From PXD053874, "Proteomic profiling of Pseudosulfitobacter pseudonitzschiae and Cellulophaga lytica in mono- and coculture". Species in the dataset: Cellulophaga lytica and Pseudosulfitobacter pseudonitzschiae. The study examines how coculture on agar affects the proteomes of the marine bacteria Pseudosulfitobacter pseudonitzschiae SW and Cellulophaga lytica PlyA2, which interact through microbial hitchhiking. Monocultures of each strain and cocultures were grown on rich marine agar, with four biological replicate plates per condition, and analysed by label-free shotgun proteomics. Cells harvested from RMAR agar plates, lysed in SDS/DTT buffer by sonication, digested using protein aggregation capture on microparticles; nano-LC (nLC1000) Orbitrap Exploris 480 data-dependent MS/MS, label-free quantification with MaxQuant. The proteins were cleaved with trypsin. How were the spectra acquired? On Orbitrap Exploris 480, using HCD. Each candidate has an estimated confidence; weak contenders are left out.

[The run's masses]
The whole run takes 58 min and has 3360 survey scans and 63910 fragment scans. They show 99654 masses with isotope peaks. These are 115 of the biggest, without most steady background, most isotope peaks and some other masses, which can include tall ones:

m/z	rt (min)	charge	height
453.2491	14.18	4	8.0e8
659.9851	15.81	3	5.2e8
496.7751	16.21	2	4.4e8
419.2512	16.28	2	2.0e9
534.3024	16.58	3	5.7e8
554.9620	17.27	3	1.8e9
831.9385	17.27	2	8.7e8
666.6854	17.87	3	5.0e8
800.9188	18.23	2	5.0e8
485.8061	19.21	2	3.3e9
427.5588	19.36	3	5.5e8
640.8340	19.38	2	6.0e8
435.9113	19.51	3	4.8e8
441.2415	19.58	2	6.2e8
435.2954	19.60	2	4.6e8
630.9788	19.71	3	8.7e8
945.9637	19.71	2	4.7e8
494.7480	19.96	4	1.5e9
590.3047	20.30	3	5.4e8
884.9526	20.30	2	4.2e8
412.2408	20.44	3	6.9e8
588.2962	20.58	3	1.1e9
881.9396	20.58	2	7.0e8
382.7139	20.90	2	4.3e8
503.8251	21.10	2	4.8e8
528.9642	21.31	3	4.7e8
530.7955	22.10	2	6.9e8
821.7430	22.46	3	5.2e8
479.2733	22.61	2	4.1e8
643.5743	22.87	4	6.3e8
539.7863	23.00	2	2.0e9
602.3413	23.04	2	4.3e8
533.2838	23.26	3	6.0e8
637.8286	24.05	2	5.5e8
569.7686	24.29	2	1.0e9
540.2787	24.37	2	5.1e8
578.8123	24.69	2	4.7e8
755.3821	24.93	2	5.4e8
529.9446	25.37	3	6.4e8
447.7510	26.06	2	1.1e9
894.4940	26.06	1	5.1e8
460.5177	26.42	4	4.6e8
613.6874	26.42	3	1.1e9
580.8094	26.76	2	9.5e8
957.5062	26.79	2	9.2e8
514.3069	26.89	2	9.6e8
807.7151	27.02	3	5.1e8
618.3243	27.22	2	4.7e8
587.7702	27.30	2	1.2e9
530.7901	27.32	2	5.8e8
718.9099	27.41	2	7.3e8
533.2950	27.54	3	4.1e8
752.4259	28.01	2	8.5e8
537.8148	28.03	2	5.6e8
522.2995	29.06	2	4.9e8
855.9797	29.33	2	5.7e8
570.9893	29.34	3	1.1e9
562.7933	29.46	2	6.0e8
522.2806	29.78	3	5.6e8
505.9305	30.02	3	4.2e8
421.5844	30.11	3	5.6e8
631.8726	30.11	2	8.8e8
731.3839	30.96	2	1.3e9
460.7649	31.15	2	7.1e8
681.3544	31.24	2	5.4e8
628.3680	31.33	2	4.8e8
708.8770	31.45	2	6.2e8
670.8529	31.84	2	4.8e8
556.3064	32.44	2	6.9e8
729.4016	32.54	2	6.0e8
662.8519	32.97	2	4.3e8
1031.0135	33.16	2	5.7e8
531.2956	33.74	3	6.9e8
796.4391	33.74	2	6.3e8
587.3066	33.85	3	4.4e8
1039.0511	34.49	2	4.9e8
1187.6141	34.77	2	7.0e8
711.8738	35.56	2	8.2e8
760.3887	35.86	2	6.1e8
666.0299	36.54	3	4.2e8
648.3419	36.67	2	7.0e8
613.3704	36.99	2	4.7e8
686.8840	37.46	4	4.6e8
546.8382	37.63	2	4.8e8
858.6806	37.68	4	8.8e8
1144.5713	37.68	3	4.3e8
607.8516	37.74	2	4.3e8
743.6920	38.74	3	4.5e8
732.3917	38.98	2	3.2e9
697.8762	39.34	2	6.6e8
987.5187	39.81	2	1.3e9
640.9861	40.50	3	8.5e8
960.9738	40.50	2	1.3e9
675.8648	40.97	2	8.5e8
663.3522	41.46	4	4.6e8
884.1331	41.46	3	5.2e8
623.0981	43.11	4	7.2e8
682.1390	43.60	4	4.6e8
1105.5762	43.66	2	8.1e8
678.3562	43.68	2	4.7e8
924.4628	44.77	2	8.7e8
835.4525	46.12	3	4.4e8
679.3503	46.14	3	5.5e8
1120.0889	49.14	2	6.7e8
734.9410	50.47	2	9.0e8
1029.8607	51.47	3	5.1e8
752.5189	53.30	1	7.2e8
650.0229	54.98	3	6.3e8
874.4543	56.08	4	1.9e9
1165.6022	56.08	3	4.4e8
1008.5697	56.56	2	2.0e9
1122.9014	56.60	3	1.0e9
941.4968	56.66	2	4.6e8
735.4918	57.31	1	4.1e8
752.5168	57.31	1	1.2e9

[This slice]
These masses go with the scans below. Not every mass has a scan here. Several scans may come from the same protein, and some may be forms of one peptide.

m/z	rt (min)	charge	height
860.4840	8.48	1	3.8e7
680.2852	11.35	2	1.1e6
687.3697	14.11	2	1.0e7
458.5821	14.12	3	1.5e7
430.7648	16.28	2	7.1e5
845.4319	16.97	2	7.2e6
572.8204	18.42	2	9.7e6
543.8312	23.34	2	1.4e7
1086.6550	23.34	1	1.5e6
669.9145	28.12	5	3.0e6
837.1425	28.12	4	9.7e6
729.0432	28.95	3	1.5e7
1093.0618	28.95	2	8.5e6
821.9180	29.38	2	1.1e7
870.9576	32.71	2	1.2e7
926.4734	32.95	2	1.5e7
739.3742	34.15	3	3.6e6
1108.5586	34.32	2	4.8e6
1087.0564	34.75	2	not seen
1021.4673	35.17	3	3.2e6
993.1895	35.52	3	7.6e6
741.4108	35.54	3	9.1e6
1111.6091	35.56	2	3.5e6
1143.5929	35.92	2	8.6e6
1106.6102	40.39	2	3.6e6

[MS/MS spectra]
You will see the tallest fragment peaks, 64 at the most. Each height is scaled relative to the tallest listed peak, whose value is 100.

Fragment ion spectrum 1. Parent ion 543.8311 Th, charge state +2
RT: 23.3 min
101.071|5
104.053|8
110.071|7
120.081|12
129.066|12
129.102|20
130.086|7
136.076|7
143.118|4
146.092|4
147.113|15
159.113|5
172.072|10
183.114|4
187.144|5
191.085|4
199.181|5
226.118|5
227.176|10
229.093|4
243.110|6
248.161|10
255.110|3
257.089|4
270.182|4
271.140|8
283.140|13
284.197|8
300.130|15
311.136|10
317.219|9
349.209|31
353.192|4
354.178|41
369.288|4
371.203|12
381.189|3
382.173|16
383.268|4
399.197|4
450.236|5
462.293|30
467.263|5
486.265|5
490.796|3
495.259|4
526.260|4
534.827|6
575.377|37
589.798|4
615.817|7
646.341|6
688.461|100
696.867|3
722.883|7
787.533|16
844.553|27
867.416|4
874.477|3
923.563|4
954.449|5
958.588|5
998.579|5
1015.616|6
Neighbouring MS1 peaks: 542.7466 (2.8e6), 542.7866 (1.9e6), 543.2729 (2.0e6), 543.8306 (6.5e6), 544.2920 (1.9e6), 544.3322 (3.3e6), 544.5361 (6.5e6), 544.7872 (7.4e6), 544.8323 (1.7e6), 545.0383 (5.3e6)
Peak assignments:
y1 +K	147.113
y2 +T	248.161
y3 +T	349.209
y4 +I	462.293
y5 +I	575.377
y6 +I	688.461
y7 +V	787.533
y8 +G	844.553
y9 +N	958.588
y10 +G	1015.616
b2 +AG	129.066
b3 +N	243.110
b4 +G	300.130
b5 +V	399.197
y1-H2O	129.102
y1-NH3	130.086
b5-H2O	381.189
b5-NH3	382.173
b6-NH3	495.259
a2	101.071
a5	371.203
p-H2O^2	534.827
internal GN	172.072
internal II-CO	199.181
internal II	227.176
internal GNG	229.093
internal GVI	270.182
internal NGV	271.140
internal GVII	383.268
ID: AGNGVIIITTK
Match confidence: confident
Source protein: TonB-dependent receptor plug (Celly_2339, F0RGV4)

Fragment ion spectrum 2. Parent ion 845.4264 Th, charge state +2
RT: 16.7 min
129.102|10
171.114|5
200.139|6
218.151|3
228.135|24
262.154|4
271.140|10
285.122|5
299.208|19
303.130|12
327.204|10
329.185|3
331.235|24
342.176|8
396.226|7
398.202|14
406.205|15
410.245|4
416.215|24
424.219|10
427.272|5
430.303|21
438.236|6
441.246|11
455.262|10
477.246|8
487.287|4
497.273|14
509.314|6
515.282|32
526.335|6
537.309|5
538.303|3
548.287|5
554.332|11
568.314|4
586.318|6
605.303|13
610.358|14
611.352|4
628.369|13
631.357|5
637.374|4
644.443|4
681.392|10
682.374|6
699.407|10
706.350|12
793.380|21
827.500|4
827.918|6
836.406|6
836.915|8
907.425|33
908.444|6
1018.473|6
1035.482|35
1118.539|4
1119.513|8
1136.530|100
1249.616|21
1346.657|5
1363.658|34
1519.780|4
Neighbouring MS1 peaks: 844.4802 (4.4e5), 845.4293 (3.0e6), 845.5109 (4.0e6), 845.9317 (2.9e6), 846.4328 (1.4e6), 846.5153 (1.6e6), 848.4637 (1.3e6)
Peak assignments:
y2 +SR	262.154
y4 +GS	406.205
y5 +A	477.246
y7 +GA	605.303
y8 +T	706.350
y9 +S	793.380
y10 +N	907.425
y11 +Q	1035.482
y12 +T	1136.530
y13 +I	1249.616
y14 +N	1363.658
b2 +VA	171.114
b3 +G	228.135
b4 +V	327.204
b5 +N	441.246
b6 +I	554.332
y12-NH3	1119.513
b5-NH3	424.219
b6-NH3	537.309
b7-H2O	637.374
a3	200.139
a4	299.208
a6	526.335
p-NH3^2	836.915
internal GVN	271.140
internal NST-H2O	285.122
internal NST	303.130
internal NIT	329.185
internal AGVN	342.176
ID: VAGVNITQNSTGAAGSSR
Match confidence: fairly confident
Source protein: TonB-dependent receptor plug (Celly_2339, F0RGV4)

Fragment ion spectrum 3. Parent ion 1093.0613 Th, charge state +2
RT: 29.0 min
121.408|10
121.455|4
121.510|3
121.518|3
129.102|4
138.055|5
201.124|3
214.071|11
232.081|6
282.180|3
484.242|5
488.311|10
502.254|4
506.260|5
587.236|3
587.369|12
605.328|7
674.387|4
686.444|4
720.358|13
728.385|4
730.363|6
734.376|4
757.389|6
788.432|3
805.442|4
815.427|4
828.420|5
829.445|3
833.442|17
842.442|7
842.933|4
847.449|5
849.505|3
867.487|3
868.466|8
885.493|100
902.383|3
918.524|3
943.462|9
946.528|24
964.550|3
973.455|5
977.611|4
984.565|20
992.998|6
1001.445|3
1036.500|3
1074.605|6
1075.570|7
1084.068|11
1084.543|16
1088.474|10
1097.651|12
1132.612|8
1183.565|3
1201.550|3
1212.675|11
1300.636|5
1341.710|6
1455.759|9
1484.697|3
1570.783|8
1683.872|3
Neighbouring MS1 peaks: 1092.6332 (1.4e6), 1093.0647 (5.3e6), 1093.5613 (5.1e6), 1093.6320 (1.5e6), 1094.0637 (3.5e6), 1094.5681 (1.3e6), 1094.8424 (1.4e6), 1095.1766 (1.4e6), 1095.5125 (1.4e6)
Peak assignments:
y5	587.369
y6 +S	674.387
y7 +N	788.432
y8 +P	885.493
y9 +V	984.565
y10 +I	1097.651
y11 +D	1212.675
y12 +E	1341.710
y13 +N	1455.759
y13^2	728.385
y14 +D	1570.783
y15 +L	1683.872
y15^2	842.442
y17^2 +SD	943.462
y18^2 +V	992.998
y19^2 +S	1036.500
b2 +LS	201.124
b5 +VSD	502.254
b7 +LD	730.363
b9 +NE	973.455
b10 +D	1088.474
b11 +I	1201.550
b12 +V	1300.636
y1-H2O	129.102
y8-H2O	867.487
y8-NH3	868.466
y15-H2O^2	833.442
b3-H2O	282.180
b5-H2O	484.242
b11-H2O	1183.565
p-H2O^2	1084.068
p-NH3^2	1084.543
ID: LSVSDLDNEDIVPNSGINRK
Match confidence: confident
Source protein: TonB-dependent receptor plug (Celly_2339, F0RGV4)

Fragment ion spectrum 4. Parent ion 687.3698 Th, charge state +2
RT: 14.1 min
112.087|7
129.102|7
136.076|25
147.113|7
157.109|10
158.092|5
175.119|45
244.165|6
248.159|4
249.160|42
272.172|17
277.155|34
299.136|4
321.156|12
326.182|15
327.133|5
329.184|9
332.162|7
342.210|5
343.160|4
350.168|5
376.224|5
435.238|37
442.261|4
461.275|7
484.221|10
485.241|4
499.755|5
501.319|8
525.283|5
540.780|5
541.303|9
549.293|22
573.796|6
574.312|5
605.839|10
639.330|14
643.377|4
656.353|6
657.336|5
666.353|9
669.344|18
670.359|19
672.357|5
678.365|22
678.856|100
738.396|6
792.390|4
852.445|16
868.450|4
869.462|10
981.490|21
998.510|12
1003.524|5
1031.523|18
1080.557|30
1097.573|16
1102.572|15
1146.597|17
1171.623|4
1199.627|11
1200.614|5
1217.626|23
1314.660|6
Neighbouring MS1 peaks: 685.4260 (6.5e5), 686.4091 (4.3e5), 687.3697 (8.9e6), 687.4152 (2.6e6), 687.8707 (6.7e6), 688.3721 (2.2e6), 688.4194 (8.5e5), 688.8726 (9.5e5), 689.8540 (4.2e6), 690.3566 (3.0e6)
Peak assignments:
y1 +R	175.119
y2 +P	272.172
y5 +NNR	656.353
y7 +NV	869.462
y7^2	435.238
y8 +E	998.510
y8^2	499.755
y9 +V	1097.573
y9^2	549.293
y10^2 +I	605.839
b2 +YI	277.155
b3 +V	376.224
b9	1102.572
b10 +P	1199.627
y1-H2O	157.109
y1-NH3	158.092
y4-NH3	525.283
y5-NH3	639.330
y6-NH3	738.396
y7-NH3	852.445
y8-NH3	981.490
y9-NH3	1080.557
y9-NH3^2	540.780
a2	249.160
a10	1171.623
p-H2O^2	678.365
p-NH3^2	678.856
internal VEN	343.160
Imm-R-NH3	112.087
Imm-Y	136.076
ID: YIVENVNNRPR
Match confidence: confident
Source protein: TonB-dependent receptor plug (Celly_2339, F0RGV4)

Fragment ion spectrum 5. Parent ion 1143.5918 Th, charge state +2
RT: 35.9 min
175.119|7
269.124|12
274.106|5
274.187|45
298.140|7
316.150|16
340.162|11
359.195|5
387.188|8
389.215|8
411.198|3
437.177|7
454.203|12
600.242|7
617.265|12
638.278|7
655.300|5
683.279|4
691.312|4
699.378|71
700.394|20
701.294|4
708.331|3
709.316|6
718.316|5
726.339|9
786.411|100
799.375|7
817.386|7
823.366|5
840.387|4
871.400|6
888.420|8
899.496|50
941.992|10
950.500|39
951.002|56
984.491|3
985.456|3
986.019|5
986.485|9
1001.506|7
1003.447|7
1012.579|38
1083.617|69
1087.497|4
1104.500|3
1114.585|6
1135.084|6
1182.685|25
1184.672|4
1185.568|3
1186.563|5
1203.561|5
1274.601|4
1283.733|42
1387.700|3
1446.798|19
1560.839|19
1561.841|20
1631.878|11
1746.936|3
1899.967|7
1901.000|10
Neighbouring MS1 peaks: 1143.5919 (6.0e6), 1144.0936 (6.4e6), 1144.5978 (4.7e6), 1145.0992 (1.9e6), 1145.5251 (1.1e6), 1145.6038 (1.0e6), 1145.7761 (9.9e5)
Peak assignments:
y1 +R	175.119
y2 +V	274.187
y3 +D	389.215
y6 +PNV	699.378
y7 +S	786.411
y8 +L	899.496
y9 +L	1012.579
y10 +A	1083.617
y11 +V	1182.685
y12 +T	1283.733
y13 +Y	1446.798
y14 +N	1560.839
y15 +A	1631.878
y18^2 +PGN	950.500
y19^2 +A	986.019
b3 +LSD	316.150
b4 +A	387.188
b7 +PGN	655.300
b8 +A	726.339
b9 +N	840.387
b10 +Y	1003.447
b11 +T	1104.500
b12 +V	1203.561
b13 +A	1274.601
y18-NH3^2	941.992
b3-H2O	298.140
b7-NH3	638.278
b8-H2O	708.331
b8-NH3	709.316
b9-NH3	823.366
a4	359.195
p-NH3^2	1135.084
internal PGN	269.124
internal SDA	274.106
internal APGN	340.162
internal PGNAN	454.203
internal PGNANY	617.265
y18^2 iso1	951.002
y14 iso1	1561.841
ID: LSDAPGNANYTVALLSPNVDVR
Match confidence: confident
Source protein: TonB-dependent receptor plug (Celly_2339, F0RGV4)

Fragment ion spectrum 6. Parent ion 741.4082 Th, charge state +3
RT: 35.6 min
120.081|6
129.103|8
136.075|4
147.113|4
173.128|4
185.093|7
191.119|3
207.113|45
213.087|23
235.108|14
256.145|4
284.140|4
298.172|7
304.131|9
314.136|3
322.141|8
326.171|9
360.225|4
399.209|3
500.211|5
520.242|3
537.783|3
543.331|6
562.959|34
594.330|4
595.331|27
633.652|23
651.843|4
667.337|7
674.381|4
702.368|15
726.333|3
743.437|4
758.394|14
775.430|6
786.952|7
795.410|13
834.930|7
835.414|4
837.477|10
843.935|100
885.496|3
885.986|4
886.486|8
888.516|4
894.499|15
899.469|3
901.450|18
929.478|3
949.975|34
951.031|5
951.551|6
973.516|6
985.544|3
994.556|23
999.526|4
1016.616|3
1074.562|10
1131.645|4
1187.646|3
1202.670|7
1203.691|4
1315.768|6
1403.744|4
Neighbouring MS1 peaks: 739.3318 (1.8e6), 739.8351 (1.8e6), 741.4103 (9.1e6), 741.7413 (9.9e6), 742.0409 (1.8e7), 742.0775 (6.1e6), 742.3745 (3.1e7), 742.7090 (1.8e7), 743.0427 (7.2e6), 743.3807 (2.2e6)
Peak assignments:
y1 +K	147.113
y3 +NV	360.225
y6 +SQV	674.381
y7 +T	775.430
y8 +L	888.516
y9 +K	1016.616
y10 +D	1131.645
y11 +A	1202.670
y12 +L	1315.768
y14^2 +AV	743.437
y15^2 +S	786.952
y16^2 +T	837.477
y17^2 +N	894.499
y18^2 +L	951.031
y19^2 +S	994.556
b2 +SF	235.108
b3 +S	322.141
y1-H2O	129.103
y7-NH3	758.394
y17-H2O^2	885.496
y17-NH3^2	885.986
y19-H2O^2	985.544
b3-H2O	304.131
b11-NH3	1074.562
a2	207.113
Imm-F	120.081
y17-NH3^2 iso1	886.486
ID: SFSLNTSAVLADKLTSQVNVK
Match confidence: confident
Source protein: TonB-dependent receptor plug (Celly_2339, F0RGV4)

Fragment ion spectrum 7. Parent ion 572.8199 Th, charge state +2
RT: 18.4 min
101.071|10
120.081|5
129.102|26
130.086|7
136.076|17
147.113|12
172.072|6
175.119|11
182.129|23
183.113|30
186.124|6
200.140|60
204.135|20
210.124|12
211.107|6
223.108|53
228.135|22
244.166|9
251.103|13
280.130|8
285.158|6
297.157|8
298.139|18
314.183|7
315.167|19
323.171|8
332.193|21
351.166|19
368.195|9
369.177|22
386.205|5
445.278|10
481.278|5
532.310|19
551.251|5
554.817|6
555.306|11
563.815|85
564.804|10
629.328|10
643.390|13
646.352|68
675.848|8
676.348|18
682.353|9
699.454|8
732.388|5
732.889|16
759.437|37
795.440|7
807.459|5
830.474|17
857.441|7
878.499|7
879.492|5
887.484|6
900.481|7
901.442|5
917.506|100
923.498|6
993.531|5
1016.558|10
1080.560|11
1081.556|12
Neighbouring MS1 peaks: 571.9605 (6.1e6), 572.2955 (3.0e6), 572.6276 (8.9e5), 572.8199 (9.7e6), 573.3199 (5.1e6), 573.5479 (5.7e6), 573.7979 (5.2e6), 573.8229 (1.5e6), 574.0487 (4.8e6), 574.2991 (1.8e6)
Peak assignments:
y1 +K	147.113
y2 +G	204.135
y3 +Q	332.193
y4 +L	445.278
y5 +S	532.310
y6 +N	646.352
y7 +I	759.437
y8 +A	830.474
y9 +S	917.506
b2 +QV	228.135
b3 +S	315.167
b4 +A	386.205
y1-H2O	129.102
y1-NH3	130.086
y2-H2O	186.124
y3-H2O	314.183
y6-NH3	629.328
y9-NH3	900.481
b2-H2O	210.124
b2-NH3	211.107
b3-H2O	297.157
b3-NH3	298.139
b4-H2O	368.195
b4-NH3	369.177
b5-H2O	481.278
b7-H2O	682.353
b8-H2O	795.440
b9-H2O	923.498
a1	101.071
a2	200.140
p-H2O^2	563.815
ID: QVSAINSLQGK
Match confidence: confident
Source protein: TonB-dependent receptor plug (Celly_2339, F0RGV4)

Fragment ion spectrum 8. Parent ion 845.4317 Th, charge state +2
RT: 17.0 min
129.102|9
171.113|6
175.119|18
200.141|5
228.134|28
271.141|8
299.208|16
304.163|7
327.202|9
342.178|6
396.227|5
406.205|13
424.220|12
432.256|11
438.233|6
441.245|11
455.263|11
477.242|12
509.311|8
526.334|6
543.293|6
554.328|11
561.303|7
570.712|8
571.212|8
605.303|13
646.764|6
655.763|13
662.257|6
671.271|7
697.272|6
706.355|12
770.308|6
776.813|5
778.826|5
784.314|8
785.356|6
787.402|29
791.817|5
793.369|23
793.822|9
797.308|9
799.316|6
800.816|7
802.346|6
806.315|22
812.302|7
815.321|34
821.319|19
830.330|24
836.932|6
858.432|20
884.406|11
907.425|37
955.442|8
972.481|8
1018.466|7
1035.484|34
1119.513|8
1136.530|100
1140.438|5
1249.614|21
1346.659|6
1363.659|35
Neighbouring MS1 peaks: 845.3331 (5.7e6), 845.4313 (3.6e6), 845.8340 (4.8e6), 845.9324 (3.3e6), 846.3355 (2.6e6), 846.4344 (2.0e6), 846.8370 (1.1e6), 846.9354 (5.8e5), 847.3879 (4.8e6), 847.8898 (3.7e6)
Same precursor as scan 2 and at about the same time. Shared peaks include scan 2's y5, y7, y8, y10, y11, y12, y13 and y14.
Peak assignments:
y1 +R	175.119
y4 +GSS	406.205
y5 +A	477.242
y7 +GA	605.303
y8 +T	706.355
y10 +NS	907.425
y11 +Q	1035.484
y12 +T	1136.530
y13 +I	1249.614
y14 +N	1363.659
b2 +VA	171.113
b3 +G	228.134
b4 +V	327.202
b5 +N	441.245
b6 +I	554.328
y12-NH3	1119.513
b5-NH3	424.220
a3	200.141
a4	299.208
a6	526.334
internal GVN	271.141
internal AGVN	342.178
ID: VAGVNITQNSTGAAGSSR
Match confidence: confident
Source protein: TonB-dependent receptor plug (Celly_2339, F0RGV4)

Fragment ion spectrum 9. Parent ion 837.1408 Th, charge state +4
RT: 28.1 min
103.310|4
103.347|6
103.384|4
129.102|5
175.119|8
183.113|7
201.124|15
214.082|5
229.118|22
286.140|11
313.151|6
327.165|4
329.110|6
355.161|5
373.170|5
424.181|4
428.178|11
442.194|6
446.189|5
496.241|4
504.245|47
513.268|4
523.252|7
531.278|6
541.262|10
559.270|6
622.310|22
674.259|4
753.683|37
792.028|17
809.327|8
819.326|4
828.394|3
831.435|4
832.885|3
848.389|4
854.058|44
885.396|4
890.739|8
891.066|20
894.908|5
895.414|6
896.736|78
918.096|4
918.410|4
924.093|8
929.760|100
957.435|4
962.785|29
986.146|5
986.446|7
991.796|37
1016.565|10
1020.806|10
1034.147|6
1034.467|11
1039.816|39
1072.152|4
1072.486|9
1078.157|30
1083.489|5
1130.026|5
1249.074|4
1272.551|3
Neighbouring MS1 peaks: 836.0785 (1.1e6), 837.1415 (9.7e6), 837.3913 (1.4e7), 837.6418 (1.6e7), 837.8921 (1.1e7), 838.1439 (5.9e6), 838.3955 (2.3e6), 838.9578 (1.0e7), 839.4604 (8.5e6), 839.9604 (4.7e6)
Peak assignments:
y1 +R	175.119
y4 +HFY	622.310
y7^2 +NRD	504.245
y14^2	894.908
y18^2	1130.026
y18^3	753.683
y19^3 +D	792.028
y20^3 +W	854.058
y21^3 +Q	896.736
y22^3 +V	929.760
y23^3 +V	962.785
y24^3 +S	991.796
y25^3 +S	1020.806
y26^3 +G	1039.816
y27^3 +D	1078.157
b2 +LD	229.118
b3 +G	286.140
b4 +S	373.170
b6 +SV	559.270
b18^2	1034.467
b4-H2O	355.161
b5-H2O	442.194
b6-H2O	541.262
a2	201.124
a6	531.278
p-NH3^4	832.885
y14^2 iso1	895.414
ID: LDGSSVVQWDGQERPYSYVGDNRDHFYR
Match confidence: confident
Source protein: TonB-dependent receptor plug (Celly_2339, F0RGV4)

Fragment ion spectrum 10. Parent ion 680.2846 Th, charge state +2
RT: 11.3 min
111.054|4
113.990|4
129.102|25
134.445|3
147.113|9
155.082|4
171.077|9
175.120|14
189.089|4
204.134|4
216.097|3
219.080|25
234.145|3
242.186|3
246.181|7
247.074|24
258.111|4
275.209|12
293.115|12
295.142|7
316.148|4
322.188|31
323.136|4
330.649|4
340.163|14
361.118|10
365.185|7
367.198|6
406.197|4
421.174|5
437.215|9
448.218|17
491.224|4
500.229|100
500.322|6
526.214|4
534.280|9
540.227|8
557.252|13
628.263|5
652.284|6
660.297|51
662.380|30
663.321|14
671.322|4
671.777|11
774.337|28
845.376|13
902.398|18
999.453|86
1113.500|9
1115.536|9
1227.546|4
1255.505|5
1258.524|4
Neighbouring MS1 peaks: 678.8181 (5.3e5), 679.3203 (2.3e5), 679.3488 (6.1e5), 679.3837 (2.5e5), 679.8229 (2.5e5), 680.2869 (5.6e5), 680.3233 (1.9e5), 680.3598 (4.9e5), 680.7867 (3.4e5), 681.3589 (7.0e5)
Peak assignments:
y1 +R	175.120
y4 +GSE	448.218
y6 +PD	660.297
y6^2	330.649
y7 +N	774.337
y8 +A	845.376
y9 +G	902.398
y10 +P	999.453
y10^2	500.229
y11 +N	1113.500
y11^2	557.252
b2 +DM	247.074
b3 +N	361.118
y10-H2O^2	491.224
a2	219.080
p-NH3^2	671.777
internal PG	155.082
internal NPGA	340.163
internal PGANP	437.215
ID: DMNPGANPDGSER
Match confidence: confident
Source protein: TonB-dependent receptor plug (Celly_2339, F0RGV4)

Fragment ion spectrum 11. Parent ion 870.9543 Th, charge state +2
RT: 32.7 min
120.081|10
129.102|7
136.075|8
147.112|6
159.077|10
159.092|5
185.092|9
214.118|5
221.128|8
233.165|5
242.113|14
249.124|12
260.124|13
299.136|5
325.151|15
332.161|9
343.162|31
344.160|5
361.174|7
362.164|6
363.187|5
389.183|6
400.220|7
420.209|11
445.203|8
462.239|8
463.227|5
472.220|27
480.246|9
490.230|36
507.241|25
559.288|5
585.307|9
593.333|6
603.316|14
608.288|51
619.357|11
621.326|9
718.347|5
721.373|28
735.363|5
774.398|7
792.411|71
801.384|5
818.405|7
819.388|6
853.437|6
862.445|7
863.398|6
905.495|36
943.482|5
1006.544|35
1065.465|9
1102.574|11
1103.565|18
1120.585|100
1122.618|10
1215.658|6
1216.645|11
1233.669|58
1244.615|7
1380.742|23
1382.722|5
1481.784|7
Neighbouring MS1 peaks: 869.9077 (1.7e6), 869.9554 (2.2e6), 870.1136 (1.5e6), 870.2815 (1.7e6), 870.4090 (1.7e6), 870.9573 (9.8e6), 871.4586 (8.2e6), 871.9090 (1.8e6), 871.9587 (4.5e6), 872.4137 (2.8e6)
Peak assignments:
y1 +K	147.112
y3 +SE	363.187
y4 +G	420.209
y5 +S	507.241
y6 +T	608.288
y7 +I	721.373
y8 +A	792.411
y9 +I	905.495
y10 +T	1006.544
y11 +N	1120.585
y12 +I	1233.669
y13 +F	1380.742
y14 +T	1481.784
b2 +TG	159.077
b3 +T	260.124
b4 +T	361.174
b6 +FI	621.326
b7 +N	735.363
y1-H2O	129.102
y8-H2O	774.398
y11-H2O	1102.574
y11-NH3	1103.565
y12-H2O	1215.658
b3-H2O	242.113
b4-H2O	343.162
b5-H2O	490.230
b6-H2O	603.316
b7-NH3	718.347
b8-H2O	818.405
b8-NH3	819.388
a6	593.333
p-NH3^2	862.445
internal TF-CO	221.128
internal TF	249.124
internal NTIA	400.220
Imm-F	120.081
ID: TGTTFINTIAITSGSEK
Match confidence: confident
Source protein: TonB-dependent receptor plug (Celly_2339, F0RGV4)

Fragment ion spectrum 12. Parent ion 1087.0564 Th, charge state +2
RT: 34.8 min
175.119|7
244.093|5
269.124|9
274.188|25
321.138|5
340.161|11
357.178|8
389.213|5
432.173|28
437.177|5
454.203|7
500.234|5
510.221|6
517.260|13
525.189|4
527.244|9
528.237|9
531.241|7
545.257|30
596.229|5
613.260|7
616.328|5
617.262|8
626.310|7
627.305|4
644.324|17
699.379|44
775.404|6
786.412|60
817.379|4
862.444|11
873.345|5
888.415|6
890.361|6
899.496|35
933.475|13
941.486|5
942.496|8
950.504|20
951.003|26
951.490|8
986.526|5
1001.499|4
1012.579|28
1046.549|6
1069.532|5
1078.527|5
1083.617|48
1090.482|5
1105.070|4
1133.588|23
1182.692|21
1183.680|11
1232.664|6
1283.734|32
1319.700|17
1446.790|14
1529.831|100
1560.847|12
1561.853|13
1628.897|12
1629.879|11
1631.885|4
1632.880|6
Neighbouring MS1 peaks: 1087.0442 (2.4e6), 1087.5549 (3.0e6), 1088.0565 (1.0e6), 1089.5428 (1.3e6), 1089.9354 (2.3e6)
Relative to scan 5, this peptide measures about 113.07 Da lighter. The peaks in common include that scan's y9, y10, y11, y12, y13, y14, y15 and y18^2. Shifted by that mass: that scan's b8 to 613.260 (b7 here), b10 to 890.361 (b9 here), b12 to 1090.482 (b11 here).
Peak assignments:
y1 +R	175.119
y2 +V	274.188
y3 +D	389.213
y6 +PNV	699.379
y7 +S	786.412
y8 +L	899.496
y9 +L	1012.579
y10 +A	1083.617
y11 +V	1182.692
y12 +T	1283.734
y13 +Y	1446.790
y14 +N	1560.847
y15 +A	1631.885
y18^2 +PGN	950.504
b7	613.260
b9 +NY	890.361
b11 +TV	1090.482
b7-NH3	596.229
b9-NH3	873.345
p-NH3^2	1078.527
internal PGN	269.124
internal APGN	340.161
internal PGNAN	454.203
y18^2 iso1	951.003
y14 iso1	1561.853
y15 iso1	1632.880
ID: SDAPGNANYTVALLSPNVDVR
Match confidence: fairly confident
Source protein: TonB-dependent receptor plug (Celly_2339, F0RGV4)

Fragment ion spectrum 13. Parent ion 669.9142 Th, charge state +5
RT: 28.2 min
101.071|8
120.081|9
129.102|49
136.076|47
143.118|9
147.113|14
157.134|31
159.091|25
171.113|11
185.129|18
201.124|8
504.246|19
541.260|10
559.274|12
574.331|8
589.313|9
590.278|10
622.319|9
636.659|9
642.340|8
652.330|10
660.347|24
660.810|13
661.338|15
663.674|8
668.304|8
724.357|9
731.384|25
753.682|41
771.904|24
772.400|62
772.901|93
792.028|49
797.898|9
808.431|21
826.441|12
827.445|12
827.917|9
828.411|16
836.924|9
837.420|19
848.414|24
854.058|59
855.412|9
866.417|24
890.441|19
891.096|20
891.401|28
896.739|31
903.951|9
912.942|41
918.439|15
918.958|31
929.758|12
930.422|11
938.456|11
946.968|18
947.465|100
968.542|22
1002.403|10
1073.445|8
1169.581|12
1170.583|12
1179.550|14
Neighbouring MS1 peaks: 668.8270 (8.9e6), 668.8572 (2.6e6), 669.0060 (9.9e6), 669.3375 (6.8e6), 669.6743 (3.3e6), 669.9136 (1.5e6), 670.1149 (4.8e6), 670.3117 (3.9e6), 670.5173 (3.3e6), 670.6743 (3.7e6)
The same neutral mass as scan 9, at another charge and at about the same time. The peaks in common include scan 9's b6, y4, y7^2, y18^3, y19^3, y20^3, y21^3 and y22^3.
Peak assignments:
y4	622.319
y7^2 +NRD	504.246
y9 +GD	1179.550
y9^2	590.278
y18^3	753.682
y19^3 +D	792.028
y20^3 +W	854.058
y21^3 +Q	896.739
y22^3 +V	929.758
b6	559.274
b6-H2O	541.260
a2	201.124
Imm-Q	101.071
Imm-F	120.081
Imm-Y	136.076
Imm-W	159.091
ID: LDGSSVVQWDGQERPYSYVGDNRDHFYR
Match confidence: fairly confident
Source protein: TonB-dependent receptor plug (Celly_2339, F0RGV4)

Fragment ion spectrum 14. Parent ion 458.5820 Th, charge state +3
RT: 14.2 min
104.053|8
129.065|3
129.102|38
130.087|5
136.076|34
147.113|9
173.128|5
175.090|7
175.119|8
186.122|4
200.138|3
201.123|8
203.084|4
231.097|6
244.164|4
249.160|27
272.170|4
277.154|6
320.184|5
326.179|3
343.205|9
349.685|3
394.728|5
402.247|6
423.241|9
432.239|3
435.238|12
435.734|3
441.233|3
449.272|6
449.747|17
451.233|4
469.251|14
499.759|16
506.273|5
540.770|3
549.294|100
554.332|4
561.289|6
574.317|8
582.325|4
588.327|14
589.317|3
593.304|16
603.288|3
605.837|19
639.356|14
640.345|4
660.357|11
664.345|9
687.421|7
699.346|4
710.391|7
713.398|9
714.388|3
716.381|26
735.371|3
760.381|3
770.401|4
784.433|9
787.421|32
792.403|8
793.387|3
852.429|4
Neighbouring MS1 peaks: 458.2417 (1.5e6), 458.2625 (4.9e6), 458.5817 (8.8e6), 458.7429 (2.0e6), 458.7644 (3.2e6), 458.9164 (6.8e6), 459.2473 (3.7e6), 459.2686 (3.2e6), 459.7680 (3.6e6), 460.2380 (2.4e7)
Same neutral mass as scan 4, in a different charge state and at about the same time. Recurring here: that scan's b2, y1, y2, y7^2, y8^2, y9^2 and y10^2.
Peak assignments:
y1 +R	175.119
y2 +P	272.170
y7^2	435.238
y8^2 +E	499.759
y9^2 +V	549.294
y10^2 +I	605.837
b2 +YI	277.154
a2	249.160
Imm-Y	136.076
ID: YIVENVNNRPR
Match confidence: confident
Source protein: TonB-dependent receptor plug (Celly_2339, F0RGV4)
Apparently also in the isolation window: KAQWLNR, 2+, precursor 458.26. Ions: b2 200.138, y3 402.247, y4 588.327, y5 716.381, y6 787.421

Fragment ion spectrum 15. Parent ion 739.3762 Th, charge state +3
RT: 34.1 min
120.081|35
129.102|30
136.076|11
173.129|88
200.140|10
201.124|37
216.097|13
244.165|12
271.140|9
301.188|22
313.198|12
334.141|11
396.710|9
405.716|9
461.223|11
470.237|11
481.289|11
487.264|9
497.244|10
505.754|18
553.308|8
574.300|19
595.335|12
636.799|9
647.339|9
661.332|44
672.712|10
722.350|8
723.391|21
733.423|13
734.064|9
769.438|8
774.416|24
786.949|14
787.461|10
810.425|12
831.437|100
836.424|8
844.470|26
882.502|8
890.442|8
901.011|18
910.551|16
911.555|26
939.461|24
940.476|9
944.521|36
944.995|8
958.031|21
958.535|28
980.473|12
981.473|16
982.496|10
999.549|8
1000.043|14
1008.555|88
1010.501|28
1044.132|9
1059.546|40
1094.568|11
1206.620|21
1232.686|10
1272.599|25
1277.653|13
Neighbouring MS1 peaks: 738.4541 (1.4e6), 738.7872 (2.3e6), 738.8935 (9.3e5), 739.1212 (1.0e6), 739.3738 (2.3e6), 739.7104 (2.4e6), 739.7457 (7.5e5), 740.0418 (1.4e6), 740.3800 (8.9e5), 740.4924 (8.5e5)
Peak assignments:
y2 +PK	244.165
y3 +G	301.188
y4 +W	487.264
y5 +S	574.300
y6 +S	661.332
y7 +L	774.416
y8 +G	831.437
y9 +L	944.521
y10 +D	1059.546
y11 +F	1206.620
y12 +A	1277.653
b3 +GRV	313.198
b5 +PA	481.289
b6 +N	595.335
b7 +Q	723.391
b8 +S	810.425
b8^2	405.716
b9 +E	939.461
b9^2	470.237
b10 +A	1010.501
b10^2	505.754
b12 +FD	1272.599
b12^2	636.799
y1-H2O	129.102
b8-H2O^2	396.710
b10-NH3^2	497.244
internal LS-CO	173.129
internal LS	201.124
internal QS	216.097
internal AFD	334.141
Imm-F	120.081
ID: GRVPANQSEAFDLGLSSWGPK
Match confidence: confident
Source protein: TonB-dependent receptor plug (Celly_2339, F0RGV4)

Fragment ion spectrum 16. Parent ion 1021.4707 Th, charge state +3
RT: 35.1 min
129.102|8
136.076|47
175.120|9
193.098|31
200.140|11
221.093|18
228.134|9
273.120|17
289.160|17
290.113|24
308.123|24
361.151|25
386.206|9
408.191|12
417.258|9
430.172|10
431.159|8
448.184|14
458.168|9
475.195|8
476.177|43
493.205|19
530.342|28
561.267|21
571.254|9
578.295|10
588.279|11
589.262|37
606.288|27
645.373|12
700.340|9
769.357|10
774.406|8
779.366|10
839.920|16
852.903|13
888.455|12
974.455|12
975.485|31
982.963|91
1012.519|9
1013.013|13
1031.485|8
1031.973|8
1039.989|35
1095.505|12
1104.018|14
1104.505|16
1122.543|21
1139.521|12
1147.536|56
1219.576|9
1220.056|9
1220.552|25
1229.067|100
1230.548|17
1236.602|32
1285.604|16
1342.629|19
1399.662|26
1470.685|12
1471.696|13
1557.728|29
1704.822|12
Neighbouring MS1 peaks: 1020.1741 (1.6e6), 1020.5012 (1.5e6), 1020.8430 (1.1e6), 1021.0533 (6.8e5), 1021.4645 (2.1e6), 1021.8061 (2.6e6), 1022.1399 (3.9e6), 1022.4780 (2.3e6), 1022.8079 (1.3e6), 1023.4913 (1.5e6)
Peak assignments:
y1 +R	175.120
y2 +N	289.160
y3 +K	417.258
y4 +L	530.342
y5 +D	645.373
y6 +E	774.406
y7 +N	888.455
y8 +S	975.485
y9 +F	1122.543
y10 +N	1236.602
y11 +Y	1399.662
y11^2	700.340
y12 +A	1470.685
y13 +S	1557.728
y13^2	779.366
y14 +F	1704.822
y14^2	852.903
y16^2 +PY	982.963
y17^2 +N	1039.989
y18^2 +Q	1104.018
y19^2 +S	1147.536
y20^2 +Y	1229.067
y21^2 +I	1285.604
y22^2 +N	1342.629
b2 +GY	221.093
b3 +S	308.123
b5 +AN	493.205
b6 +I	606.288
b7 +Y	769.357
y10-NH3	1219.576
y16-NH3^2	974.455
y17-NH3^2	1031.485
y18-NH3^2	1095.505
y20-H2O^2	1220.056
y20-NH3^2	1220.552
b3-H2O	290.113
b4-H2O	361.151
b5-H2O	475.195
b5-NH3	476.177
b6-H2O	588.279
b6-NH3	589.262
a2	193.098
a6	578.295
internal NI-CO	200.140
internal NI	228.134
internal SAN	273.120
internal SANI	386.206
internal PYF	408.191
Imm-Y	136.076
y12 iso1	1471.696
ID: GYSANIYSQNPYFSAYNFSNEDLKNR
Match confidence: confident
Source protein: TonB-dependent receptor plug (Celly_2339, F0RGV4)

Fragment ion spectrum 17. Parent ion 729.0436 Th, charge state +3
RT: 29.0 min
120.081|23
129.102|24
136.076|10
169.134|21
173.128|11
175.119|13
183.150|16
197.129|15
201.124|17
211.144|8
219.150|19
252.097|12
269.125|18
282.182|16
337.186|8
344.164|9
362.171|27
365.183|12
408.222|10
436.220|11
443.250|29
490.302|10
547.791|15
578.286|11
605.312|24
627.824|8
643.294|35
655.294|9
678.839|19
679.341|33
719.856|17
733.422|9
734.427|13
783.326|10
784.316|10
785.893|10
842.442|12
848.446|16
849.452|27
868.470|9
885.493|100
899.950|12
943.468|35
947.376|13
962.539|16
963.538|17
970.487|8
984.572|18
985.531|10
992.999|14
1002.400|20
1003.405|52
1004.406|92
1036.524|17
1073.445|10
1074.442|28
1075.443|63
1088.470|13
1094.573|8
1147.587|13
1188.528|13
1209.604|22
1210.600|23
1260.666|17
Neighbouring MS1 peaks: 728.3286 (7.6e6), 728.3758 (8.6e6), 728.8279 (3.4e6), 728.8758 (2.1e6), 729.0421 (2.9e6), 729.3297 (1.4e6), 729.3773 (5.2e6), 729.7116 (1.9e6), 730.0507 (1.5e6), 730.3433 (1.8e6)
The same neutral mass as scan 3, at another charge and at about the same time. The peaks in common include scan 3's b2, b10, y8, y9, y15^2, y17^2 and y18^2.
Peak assignments:
y8	885.493
y8^2	443.250
y9 +V	984.572
y14^2	785.893
y15^2 +L	842.442
y16^2 +D	899.950
y17^2 +S	943.468
y18^2 +V	992.999
y19^2 +S	1036.524
b2 +LS	201.124
b10	1088.470
y1-H2O	129.102
y8-NH3	868.470
y13-NH3^2	719.856
b3-H2O	282.182
a2	173.128
ID: LSVSDLDNEDIVPNSGINRK
Match confidence: fairly confident
Source protein: TonB-dependent receptor plug (Celly_2339, F0RGV4)

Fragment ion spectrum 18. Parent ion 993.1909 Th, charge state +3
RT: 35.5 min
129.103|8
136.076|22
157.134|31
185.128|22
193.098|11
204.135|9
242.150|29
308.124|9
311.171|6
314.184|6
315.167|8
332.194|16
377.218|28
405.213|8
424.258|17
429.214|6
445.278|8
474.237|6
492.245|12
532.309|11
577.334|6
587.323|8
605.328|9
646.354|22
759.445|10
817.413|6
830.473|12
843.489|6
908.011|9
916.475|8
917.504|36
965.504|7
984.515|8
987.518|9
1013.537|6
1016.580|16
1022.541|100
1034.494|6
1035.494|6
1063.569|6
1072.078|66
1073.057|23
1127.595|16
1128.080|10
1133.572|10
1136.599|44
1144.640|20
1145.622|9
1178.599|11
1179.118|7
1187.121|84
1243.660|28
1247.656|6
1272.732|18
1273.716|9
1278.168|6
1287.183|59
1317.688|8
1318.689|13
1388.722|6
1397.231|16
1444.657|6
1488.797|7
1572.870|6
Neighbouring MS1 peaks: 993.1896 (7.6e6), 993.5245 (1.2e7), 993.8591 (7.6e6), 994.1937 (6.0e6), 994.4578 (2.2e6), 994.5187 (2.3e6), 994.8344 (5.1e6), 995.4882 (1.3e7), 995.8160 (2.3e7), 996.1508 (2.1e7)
Compared with scan 7, the neutral mass is about 1832.93 Da heavier. Recurring here: scan 7's y2, y3, y4, y5, y6, y7, y8 and y9.
Peak assignments:
y2 +GK	204.135
y3 +Q	332.194
y4 +L	445.278
y5 +S	532.309
y6 +N	646.354
y7 +I	759.445
y8 +A	830.473
y9 +S	917.504
y10 +V	1016.580
y11 +Q	1144.640
y12 +K	1272.732
y15 +SNV	1572.870
y16^2 +L	843.489
y17^2 +E	908.011
y18^2 +D	965.504
y20^2 +GG	1022.541
y21^2 +V	1072.078
y22^2 +E	1136.599
y23^2 +T	1187.121
y24^2 +L	1243.660
y25^2 +S	1287.183
y27^2 +GY	1397.231
b2 +AL	185.128
b3 +G	242.150
b4 +Y	405.213
b5 +S	492.245
b6 +L	605.328
y1-H2O	129.103
y3-H2O	314.184
y3-NH3	315.167
y11-NH3	1127.595
y20-H2O^2	1013.537
y21-NH3^2	1063.569
y22-NH3^2	1128.080
y23-NH3^2	1178.599
y25-H2O^2	1278.168
y27-NH3^2	1388.722
b5-H2O	474.237
b6-H2O	587.323
b8-H2O	817.413
b9-H2O	916.475
a2	157.134
a4	377.218
a6	577.334
p-NH3^3	987.518
internal GYS	308.124
Imm-Y	136.076
ID: ALGYSLTEVGGDELSNVKQVSAINSLQGK
Match confidence: confident
Source protein: TonB-dependent receptor plug (Celly_2339, F0RGV4)

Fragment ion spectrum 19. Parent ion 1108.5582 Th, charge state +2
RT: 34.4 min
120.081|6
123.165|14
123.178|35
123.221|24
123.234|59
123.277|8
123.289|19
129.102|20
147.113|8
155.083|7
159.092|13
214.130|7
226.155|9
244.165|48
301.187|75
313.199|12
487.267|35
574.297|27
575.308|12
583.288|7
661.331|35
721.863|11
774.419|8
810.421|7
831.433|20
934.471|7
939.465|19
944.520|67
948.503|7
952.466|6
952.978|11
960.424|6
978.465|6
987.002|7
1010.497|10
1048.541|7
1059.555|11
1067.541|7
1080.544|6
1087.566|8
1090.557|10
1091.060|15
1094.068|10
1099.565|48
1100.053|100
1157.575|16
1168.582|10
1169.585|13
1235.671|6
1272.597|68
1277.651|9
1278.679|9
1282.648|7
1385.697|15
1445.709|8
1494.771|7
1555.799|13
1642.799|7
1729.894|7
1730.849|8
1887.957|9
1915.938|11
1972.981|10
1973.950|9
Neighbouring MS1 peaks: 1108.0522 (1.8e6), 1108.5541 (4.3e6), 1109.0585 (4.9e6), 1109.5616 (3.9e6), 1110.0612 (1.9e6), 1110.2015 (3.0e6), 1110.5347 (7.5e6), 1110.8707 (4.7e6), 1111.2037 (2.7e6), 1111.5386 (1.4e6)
The same neutral mass as scan 15, in a different charge state and at about the same time. Recurring here: that scan's y4, y5, y6, y7, y8, y9, y10 and y12.
Peak assignments:
y1 +K	147.113
y2 +P	244.165
y3 +G	301.187
y4 +W	487.267
y5 +S	574.297
y6 +S	661.331
y7 +L	774.419
y8 +G	831.433
y9 +L	944.520
y10 +D	1059.555
y12 +AF	1277.651
y18^2	952.466
b2 +GR	214.130
b3 +V	313.199
b8	810.421
b9 +E	939.465
b10 +A	1010.497
b11 +F	1157.575
b12 +D	1272.597
b13 +L	1385.697
b14^2 +G	721.863
b15 +L	1555.799
b16 +S	1642.799
b18 +SW	1915.938
b19 +G	1972.981
y1-H2O	129.102
y2-H2O	226.155
b19-NH3^2	978.465
p-H2O^2	1099.565
p-NH3^2	1100.053
internal GP	155.083
Imm-F	120.081
Imm-W	159.092
ID: GRVPANQSEAFDLGLSSWGPK
Match confidence: confident
Source protein: TonB-dependent receptor plug (Celly_2339, F0RGV4)

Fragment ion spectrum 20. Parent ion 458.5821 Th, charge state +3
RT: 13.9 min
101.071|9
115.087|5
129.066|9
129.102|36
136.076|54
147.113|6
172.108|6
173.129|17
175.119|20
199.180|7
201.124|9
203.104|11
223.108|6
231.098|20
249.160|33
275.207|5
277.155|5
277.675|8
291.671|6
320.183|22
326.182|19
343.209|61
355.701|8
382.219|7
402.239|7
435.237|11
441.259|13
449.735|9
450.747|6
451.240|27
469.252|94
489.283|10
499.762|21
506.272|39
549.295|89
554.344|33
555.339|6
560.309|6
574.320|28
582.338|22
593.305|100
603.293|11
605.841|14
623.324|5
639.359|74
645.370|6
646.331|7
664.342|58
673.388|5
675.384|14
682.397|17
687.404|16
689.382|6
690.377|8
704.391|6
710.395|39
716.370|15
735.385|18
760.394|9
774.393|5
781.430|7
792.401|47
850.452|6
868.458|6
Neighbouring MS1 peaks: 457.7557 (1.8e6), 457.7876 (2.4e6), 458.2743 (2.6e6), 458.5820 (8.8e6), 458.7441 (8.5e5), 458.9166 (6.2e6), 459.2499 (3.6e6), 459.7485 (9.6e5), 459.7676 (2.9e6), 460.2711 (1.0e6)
The same precursor as scan 14 and at about the same time. Recurring here: scan 14's b2, y1, y7^2, y8^2, y9^2 and y10^2.
Peak assignments:
y1 +R	175.119
y7^2	435.237
y8^2 +E	499.762
y9^2 +V	549.295
y10^2 +I	605.841
b2 +YI	277.155
a2	249.160
Imm-Y	136.076
ID: YIVENVNNRPR
Match confidence: confident
Source protein: TonB-dependent receptor plug (Celly_2339, F0RGV4)

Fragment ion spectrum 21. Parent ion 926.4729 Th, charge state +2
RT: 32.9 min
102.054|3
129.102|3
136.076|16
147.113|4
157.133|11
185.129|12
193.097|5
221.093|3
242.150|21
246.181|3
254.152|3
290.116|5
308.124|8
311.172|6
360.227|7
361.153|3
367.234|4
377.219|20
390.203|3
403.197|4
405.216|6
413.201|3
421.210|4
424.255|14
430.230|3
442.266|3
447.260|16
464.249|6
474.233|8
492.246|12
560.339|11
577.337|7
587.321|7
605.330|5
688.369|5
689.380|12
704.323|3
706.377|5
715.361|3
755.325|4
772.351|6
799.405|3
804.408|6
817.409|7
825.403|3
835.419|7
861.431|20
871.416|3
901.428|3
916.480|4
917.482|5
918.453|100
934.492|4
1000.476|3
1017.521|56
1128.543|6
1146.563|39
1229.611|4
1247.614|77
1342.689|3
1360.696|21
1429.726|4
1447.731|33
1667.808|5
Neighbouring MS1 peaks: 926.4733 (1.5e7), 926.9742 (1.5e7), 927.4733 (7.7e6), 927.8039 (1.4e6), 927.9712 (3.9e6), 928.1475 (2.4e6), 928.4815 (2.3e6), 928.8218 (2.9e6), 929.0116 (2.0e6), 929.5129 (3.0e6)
Against scan 18, this peptide measures about 1125.62 Da lighter. The peaks in common include scan 18's b2, b3, b4, b5 and b6. Shifted by that mass: that scan's y12 to 147.113 (y1 here), y15 to 447.260 (y4 here).
Peak assignments:
y1 +K	147.113
y2 +V	246.181
y3 +N	360.227
y4 +S	447.260
y5 +L	560.339
y6 +E	689.380
y7 +D	804.408
y8 +G	861.431
y9 +G	918.453
y10 +V	1017.521
y11 +E	1146.563
y12 +T	1247.614
y13 +L	1360.696
y14 +S	1447.731
y16 +GY	1667.808
b2 +AL	185.129
b3 +G	242.150
b4 +Y	405.216
b5 +S	492.246
b6 +L	605.330
b7 +T	706.377
b8 +E	835.419
b9 +V	934.492
y1-H2O	129.102
y4-NH3	430.230
y9-NH3	901.428
y11-H2O	1128.543
y12-H2O	1229.611
y13-H2O	1342.689
y14-H2O	1429.726
y14-H2O^2	715.361
y16-H2O^2	825.403
b5-H2O	474.233
b6-H2O	587.321
b7-H2O	688.369
b8-H2O	817.409
b9-H2O	916.480
a2	157.133
a4	377.219
a5	464.249
a6	577.337
internal GY-CO	193.097
internal GY	221.093
internal GYS-H2O	290.116
internal GYS	308.124
internal LGYS	421.210
Imm-E	102.054
Imm-Y	136.076
ID: ALGYSLTEVGGDELSNVK
Match confidence: confident
Source protein: TonB-dependent receptor plug (Celly_2339, F0RGV4)

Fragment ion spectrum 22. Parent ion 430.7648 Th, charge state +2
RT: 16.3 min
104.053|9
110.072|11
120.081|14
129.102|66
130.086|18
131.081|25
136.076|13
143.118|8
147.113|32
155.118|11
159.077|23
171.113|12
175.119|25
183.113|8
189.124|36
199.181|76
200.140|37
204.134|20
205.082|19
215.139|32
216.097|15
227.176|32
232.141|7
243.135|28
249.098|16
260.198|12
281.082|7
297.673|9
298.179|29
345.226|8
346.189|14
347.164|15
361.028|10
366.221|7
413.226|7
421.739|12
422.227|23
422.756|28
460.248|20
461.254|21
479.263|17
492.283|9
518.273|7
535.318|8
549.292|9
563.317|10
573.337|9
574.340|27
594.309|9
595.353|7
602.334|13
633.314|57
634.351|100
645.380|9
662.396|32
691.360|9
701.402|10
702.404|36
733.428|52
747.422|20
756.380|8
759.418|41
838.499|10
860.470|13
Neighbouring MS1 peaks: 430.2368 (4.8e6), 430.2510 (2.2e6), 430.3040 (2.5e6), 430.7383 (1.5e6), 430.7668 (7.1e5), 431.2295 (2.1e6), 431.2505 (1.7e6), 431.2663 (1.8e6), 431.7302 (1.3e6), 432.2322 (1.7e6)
Peak assignments:
y1 +R	175.119
y5	563.317
y6 +A	634.351
b2 +II	227.176
a2	199.181
ID: IIASTSLR
Match confidence: tentative
Source protein: TonB-dependent receptor plug (Celly_2339, F0RGV4), if the peptide is right

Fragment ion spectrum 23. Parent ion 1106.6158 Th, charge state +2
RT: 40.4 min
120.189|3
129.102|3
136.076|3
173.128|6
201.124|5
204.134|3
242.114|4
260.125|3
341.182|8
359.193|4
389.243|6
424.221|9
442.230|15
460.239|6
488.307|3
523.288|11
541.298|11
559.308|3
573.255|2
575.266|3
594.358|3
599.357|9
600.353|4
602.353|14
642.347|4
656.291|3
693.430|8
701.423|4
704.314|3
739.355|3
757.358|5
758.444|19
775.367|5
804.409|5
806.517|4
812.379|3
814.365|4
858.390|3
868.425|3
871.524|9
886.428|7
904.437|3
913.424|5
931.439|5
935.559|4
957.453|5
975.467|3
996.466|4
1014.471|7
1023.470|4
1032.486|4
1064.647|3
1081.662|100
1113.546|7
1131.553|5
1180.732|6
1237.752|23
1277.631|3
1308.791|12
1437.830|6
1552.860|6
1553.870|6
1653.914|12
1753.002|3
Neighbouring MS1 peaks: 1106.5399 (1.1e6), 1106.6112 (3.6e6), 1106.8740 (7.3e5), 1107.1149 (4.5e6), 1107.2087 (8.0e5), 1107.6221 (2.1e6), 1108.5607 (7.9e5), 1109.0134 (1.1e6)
Peak assignments:
y3 +LEK	389.243
y4 +V	488.307
y5 +N	602.353
y6 +V	701.423
y7 +G	758.444
y8 +L	871.524
y10 +PL	1081.662
y11 +V	1180.732
y12 +G	1237.752
y13 +A	1308.791
y14 +E	1437.830
y15 +D	1552.860
y16 +T	1653.914
y17 +V	1753.002
b2 +TV	201.124
b4 +TG	359.193
b5 +T	460.239
b6 +V	559.308
b9 +TDE	904.437
b10 +A	975.467
b11 +G	1032.486
b12 +V	1131.553
y1-H2O	129.102
y10-NH3	1064.647
b4-H2O	341.182
b5-H2O	442.230
b6-H2O	541.298
b7-H2O	642.347
b9-H2O	886.428
b10-H2O	957.453
b11-H2O	1014.471
b12-H2O	1113.546
a2	173.128
internal TGT-H2O	242.114
internal TGT	260.125
internal PLLGVN	594.358
y15 iso1	1553.870
ID: TVTGTVTDEAGVPLLGVNVLEK
Match confidence: confident
Source protein: TonB-dependent receptor plug (Celly_2339, F0RGV4)

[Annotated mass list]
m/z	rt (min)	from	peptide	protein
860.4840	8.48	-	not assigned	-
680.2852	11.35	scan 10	DMNPGANPDGSER	TonB-dependent receptor plug (F0RGV4)
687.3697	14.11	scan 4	YIVENVNNRPR	TonB-dependent receptor plug (F0RGV4)
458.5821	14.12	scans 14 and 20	YIVENVNNRPR	TonB-dependent receptor plug (F0RGV4)
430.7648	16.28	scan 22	IIASTSLR (uncertain)	TonB-dependent receptor plug (F0RGV4), if the peptide is right
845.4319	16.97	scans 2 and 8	VAGVNITQNSTGAAGSSR	TonB-dependent receptor plug (F0RGV4)
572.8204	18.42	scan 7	QVSAINSLQGK	TonB-dependent receptor plug (F0RGV4)
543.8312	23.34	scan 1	AGNGVIIITTK	TonB-dependent receptor plug (F0RGV4)
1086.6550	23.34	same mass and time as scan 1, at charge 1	AGNGVIIITTK	TonB-dependent receptor plug (F0RGV4)
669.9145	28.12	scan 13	LDGSSVVQWDGQERPYSYVGDNRDHFYR	TonB-dependent receptor plug (F0RGV4)
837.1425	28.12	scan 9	LDGSSVVQWDGQERPYSYVGDNRDHFYR	TonB-dependent receptor plug (F0RGV4)
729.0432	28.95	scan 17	LSVSDLDNEDIVPNSGINRK	TonB-dependent receptor plug (F0RGV4)
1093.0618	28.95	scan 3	LSVSDLDNEDIVPNSGINRK	TonB-dependent receptor plug (F0RGV4)
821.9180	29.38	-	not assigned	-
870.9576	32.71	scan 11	TGTTFINTIAITSGSEK	TonB-dependent receptor plug (F0RGV4)
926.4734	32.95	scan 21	ALGYSLTEVGGDELSNVK	TonB-dependent receptor plug (F0RGV4)
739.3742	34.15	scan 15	GRVPANQSEAFDLGLSSWGPK	TonB-dependent receptor plug (F0RGV4)
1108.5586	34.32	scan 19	GRVPANQSEAFDLGLSSWGPK	TonB-dependent receptor plug (F0RGV4)
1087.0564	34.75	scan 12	SDAPGNANYTVALLSPNVDVR	TonB-dependent receptor plug (F0RGV4)
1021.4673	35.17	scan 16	GYSANIYSQNPYFSAYNFSNEDLKNR	TonB-dependent receptor plug (F0RGV4)
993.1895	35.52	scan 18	ALGYSLTEVGGDELSNVKQVSAINSLQGK	TonB-dependent receptor plug (F0RGV4)
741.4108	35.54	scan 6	SFSLNTSAVLADKLTSQVNVK	TonB-dependent receptor plug (F0RGV4)
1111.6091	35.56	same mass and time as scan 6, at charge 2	SFSLNTSAVLADKLTSQVNVK	TonB-dependent receptor plug (F0RGV4)
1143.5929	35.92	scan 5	LSDAPGNANYTVALLSPNVDVR	TonB-dependent receptor plug (F0RGV4)
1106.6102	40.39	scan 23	TVTGTVTDEAGVPLLGVNVLEK	TonB-dependent receptor plug (F0RGV4)

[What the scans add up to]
- Scans 1, 2, 3, 4, 5, 6, 7, 8, 9, 10, 11, 12, 13, 14, 15, 16, 17, 18, 19, 20, 21 and 23: 16 peptides of TonB-dependent receptor plug (Celly_2339, F0RGV4). These scans cover residues 26-47, 119-165, 236-246, 284-349 and 354-466 of its 1035 residues. Scan 22 may belong here too.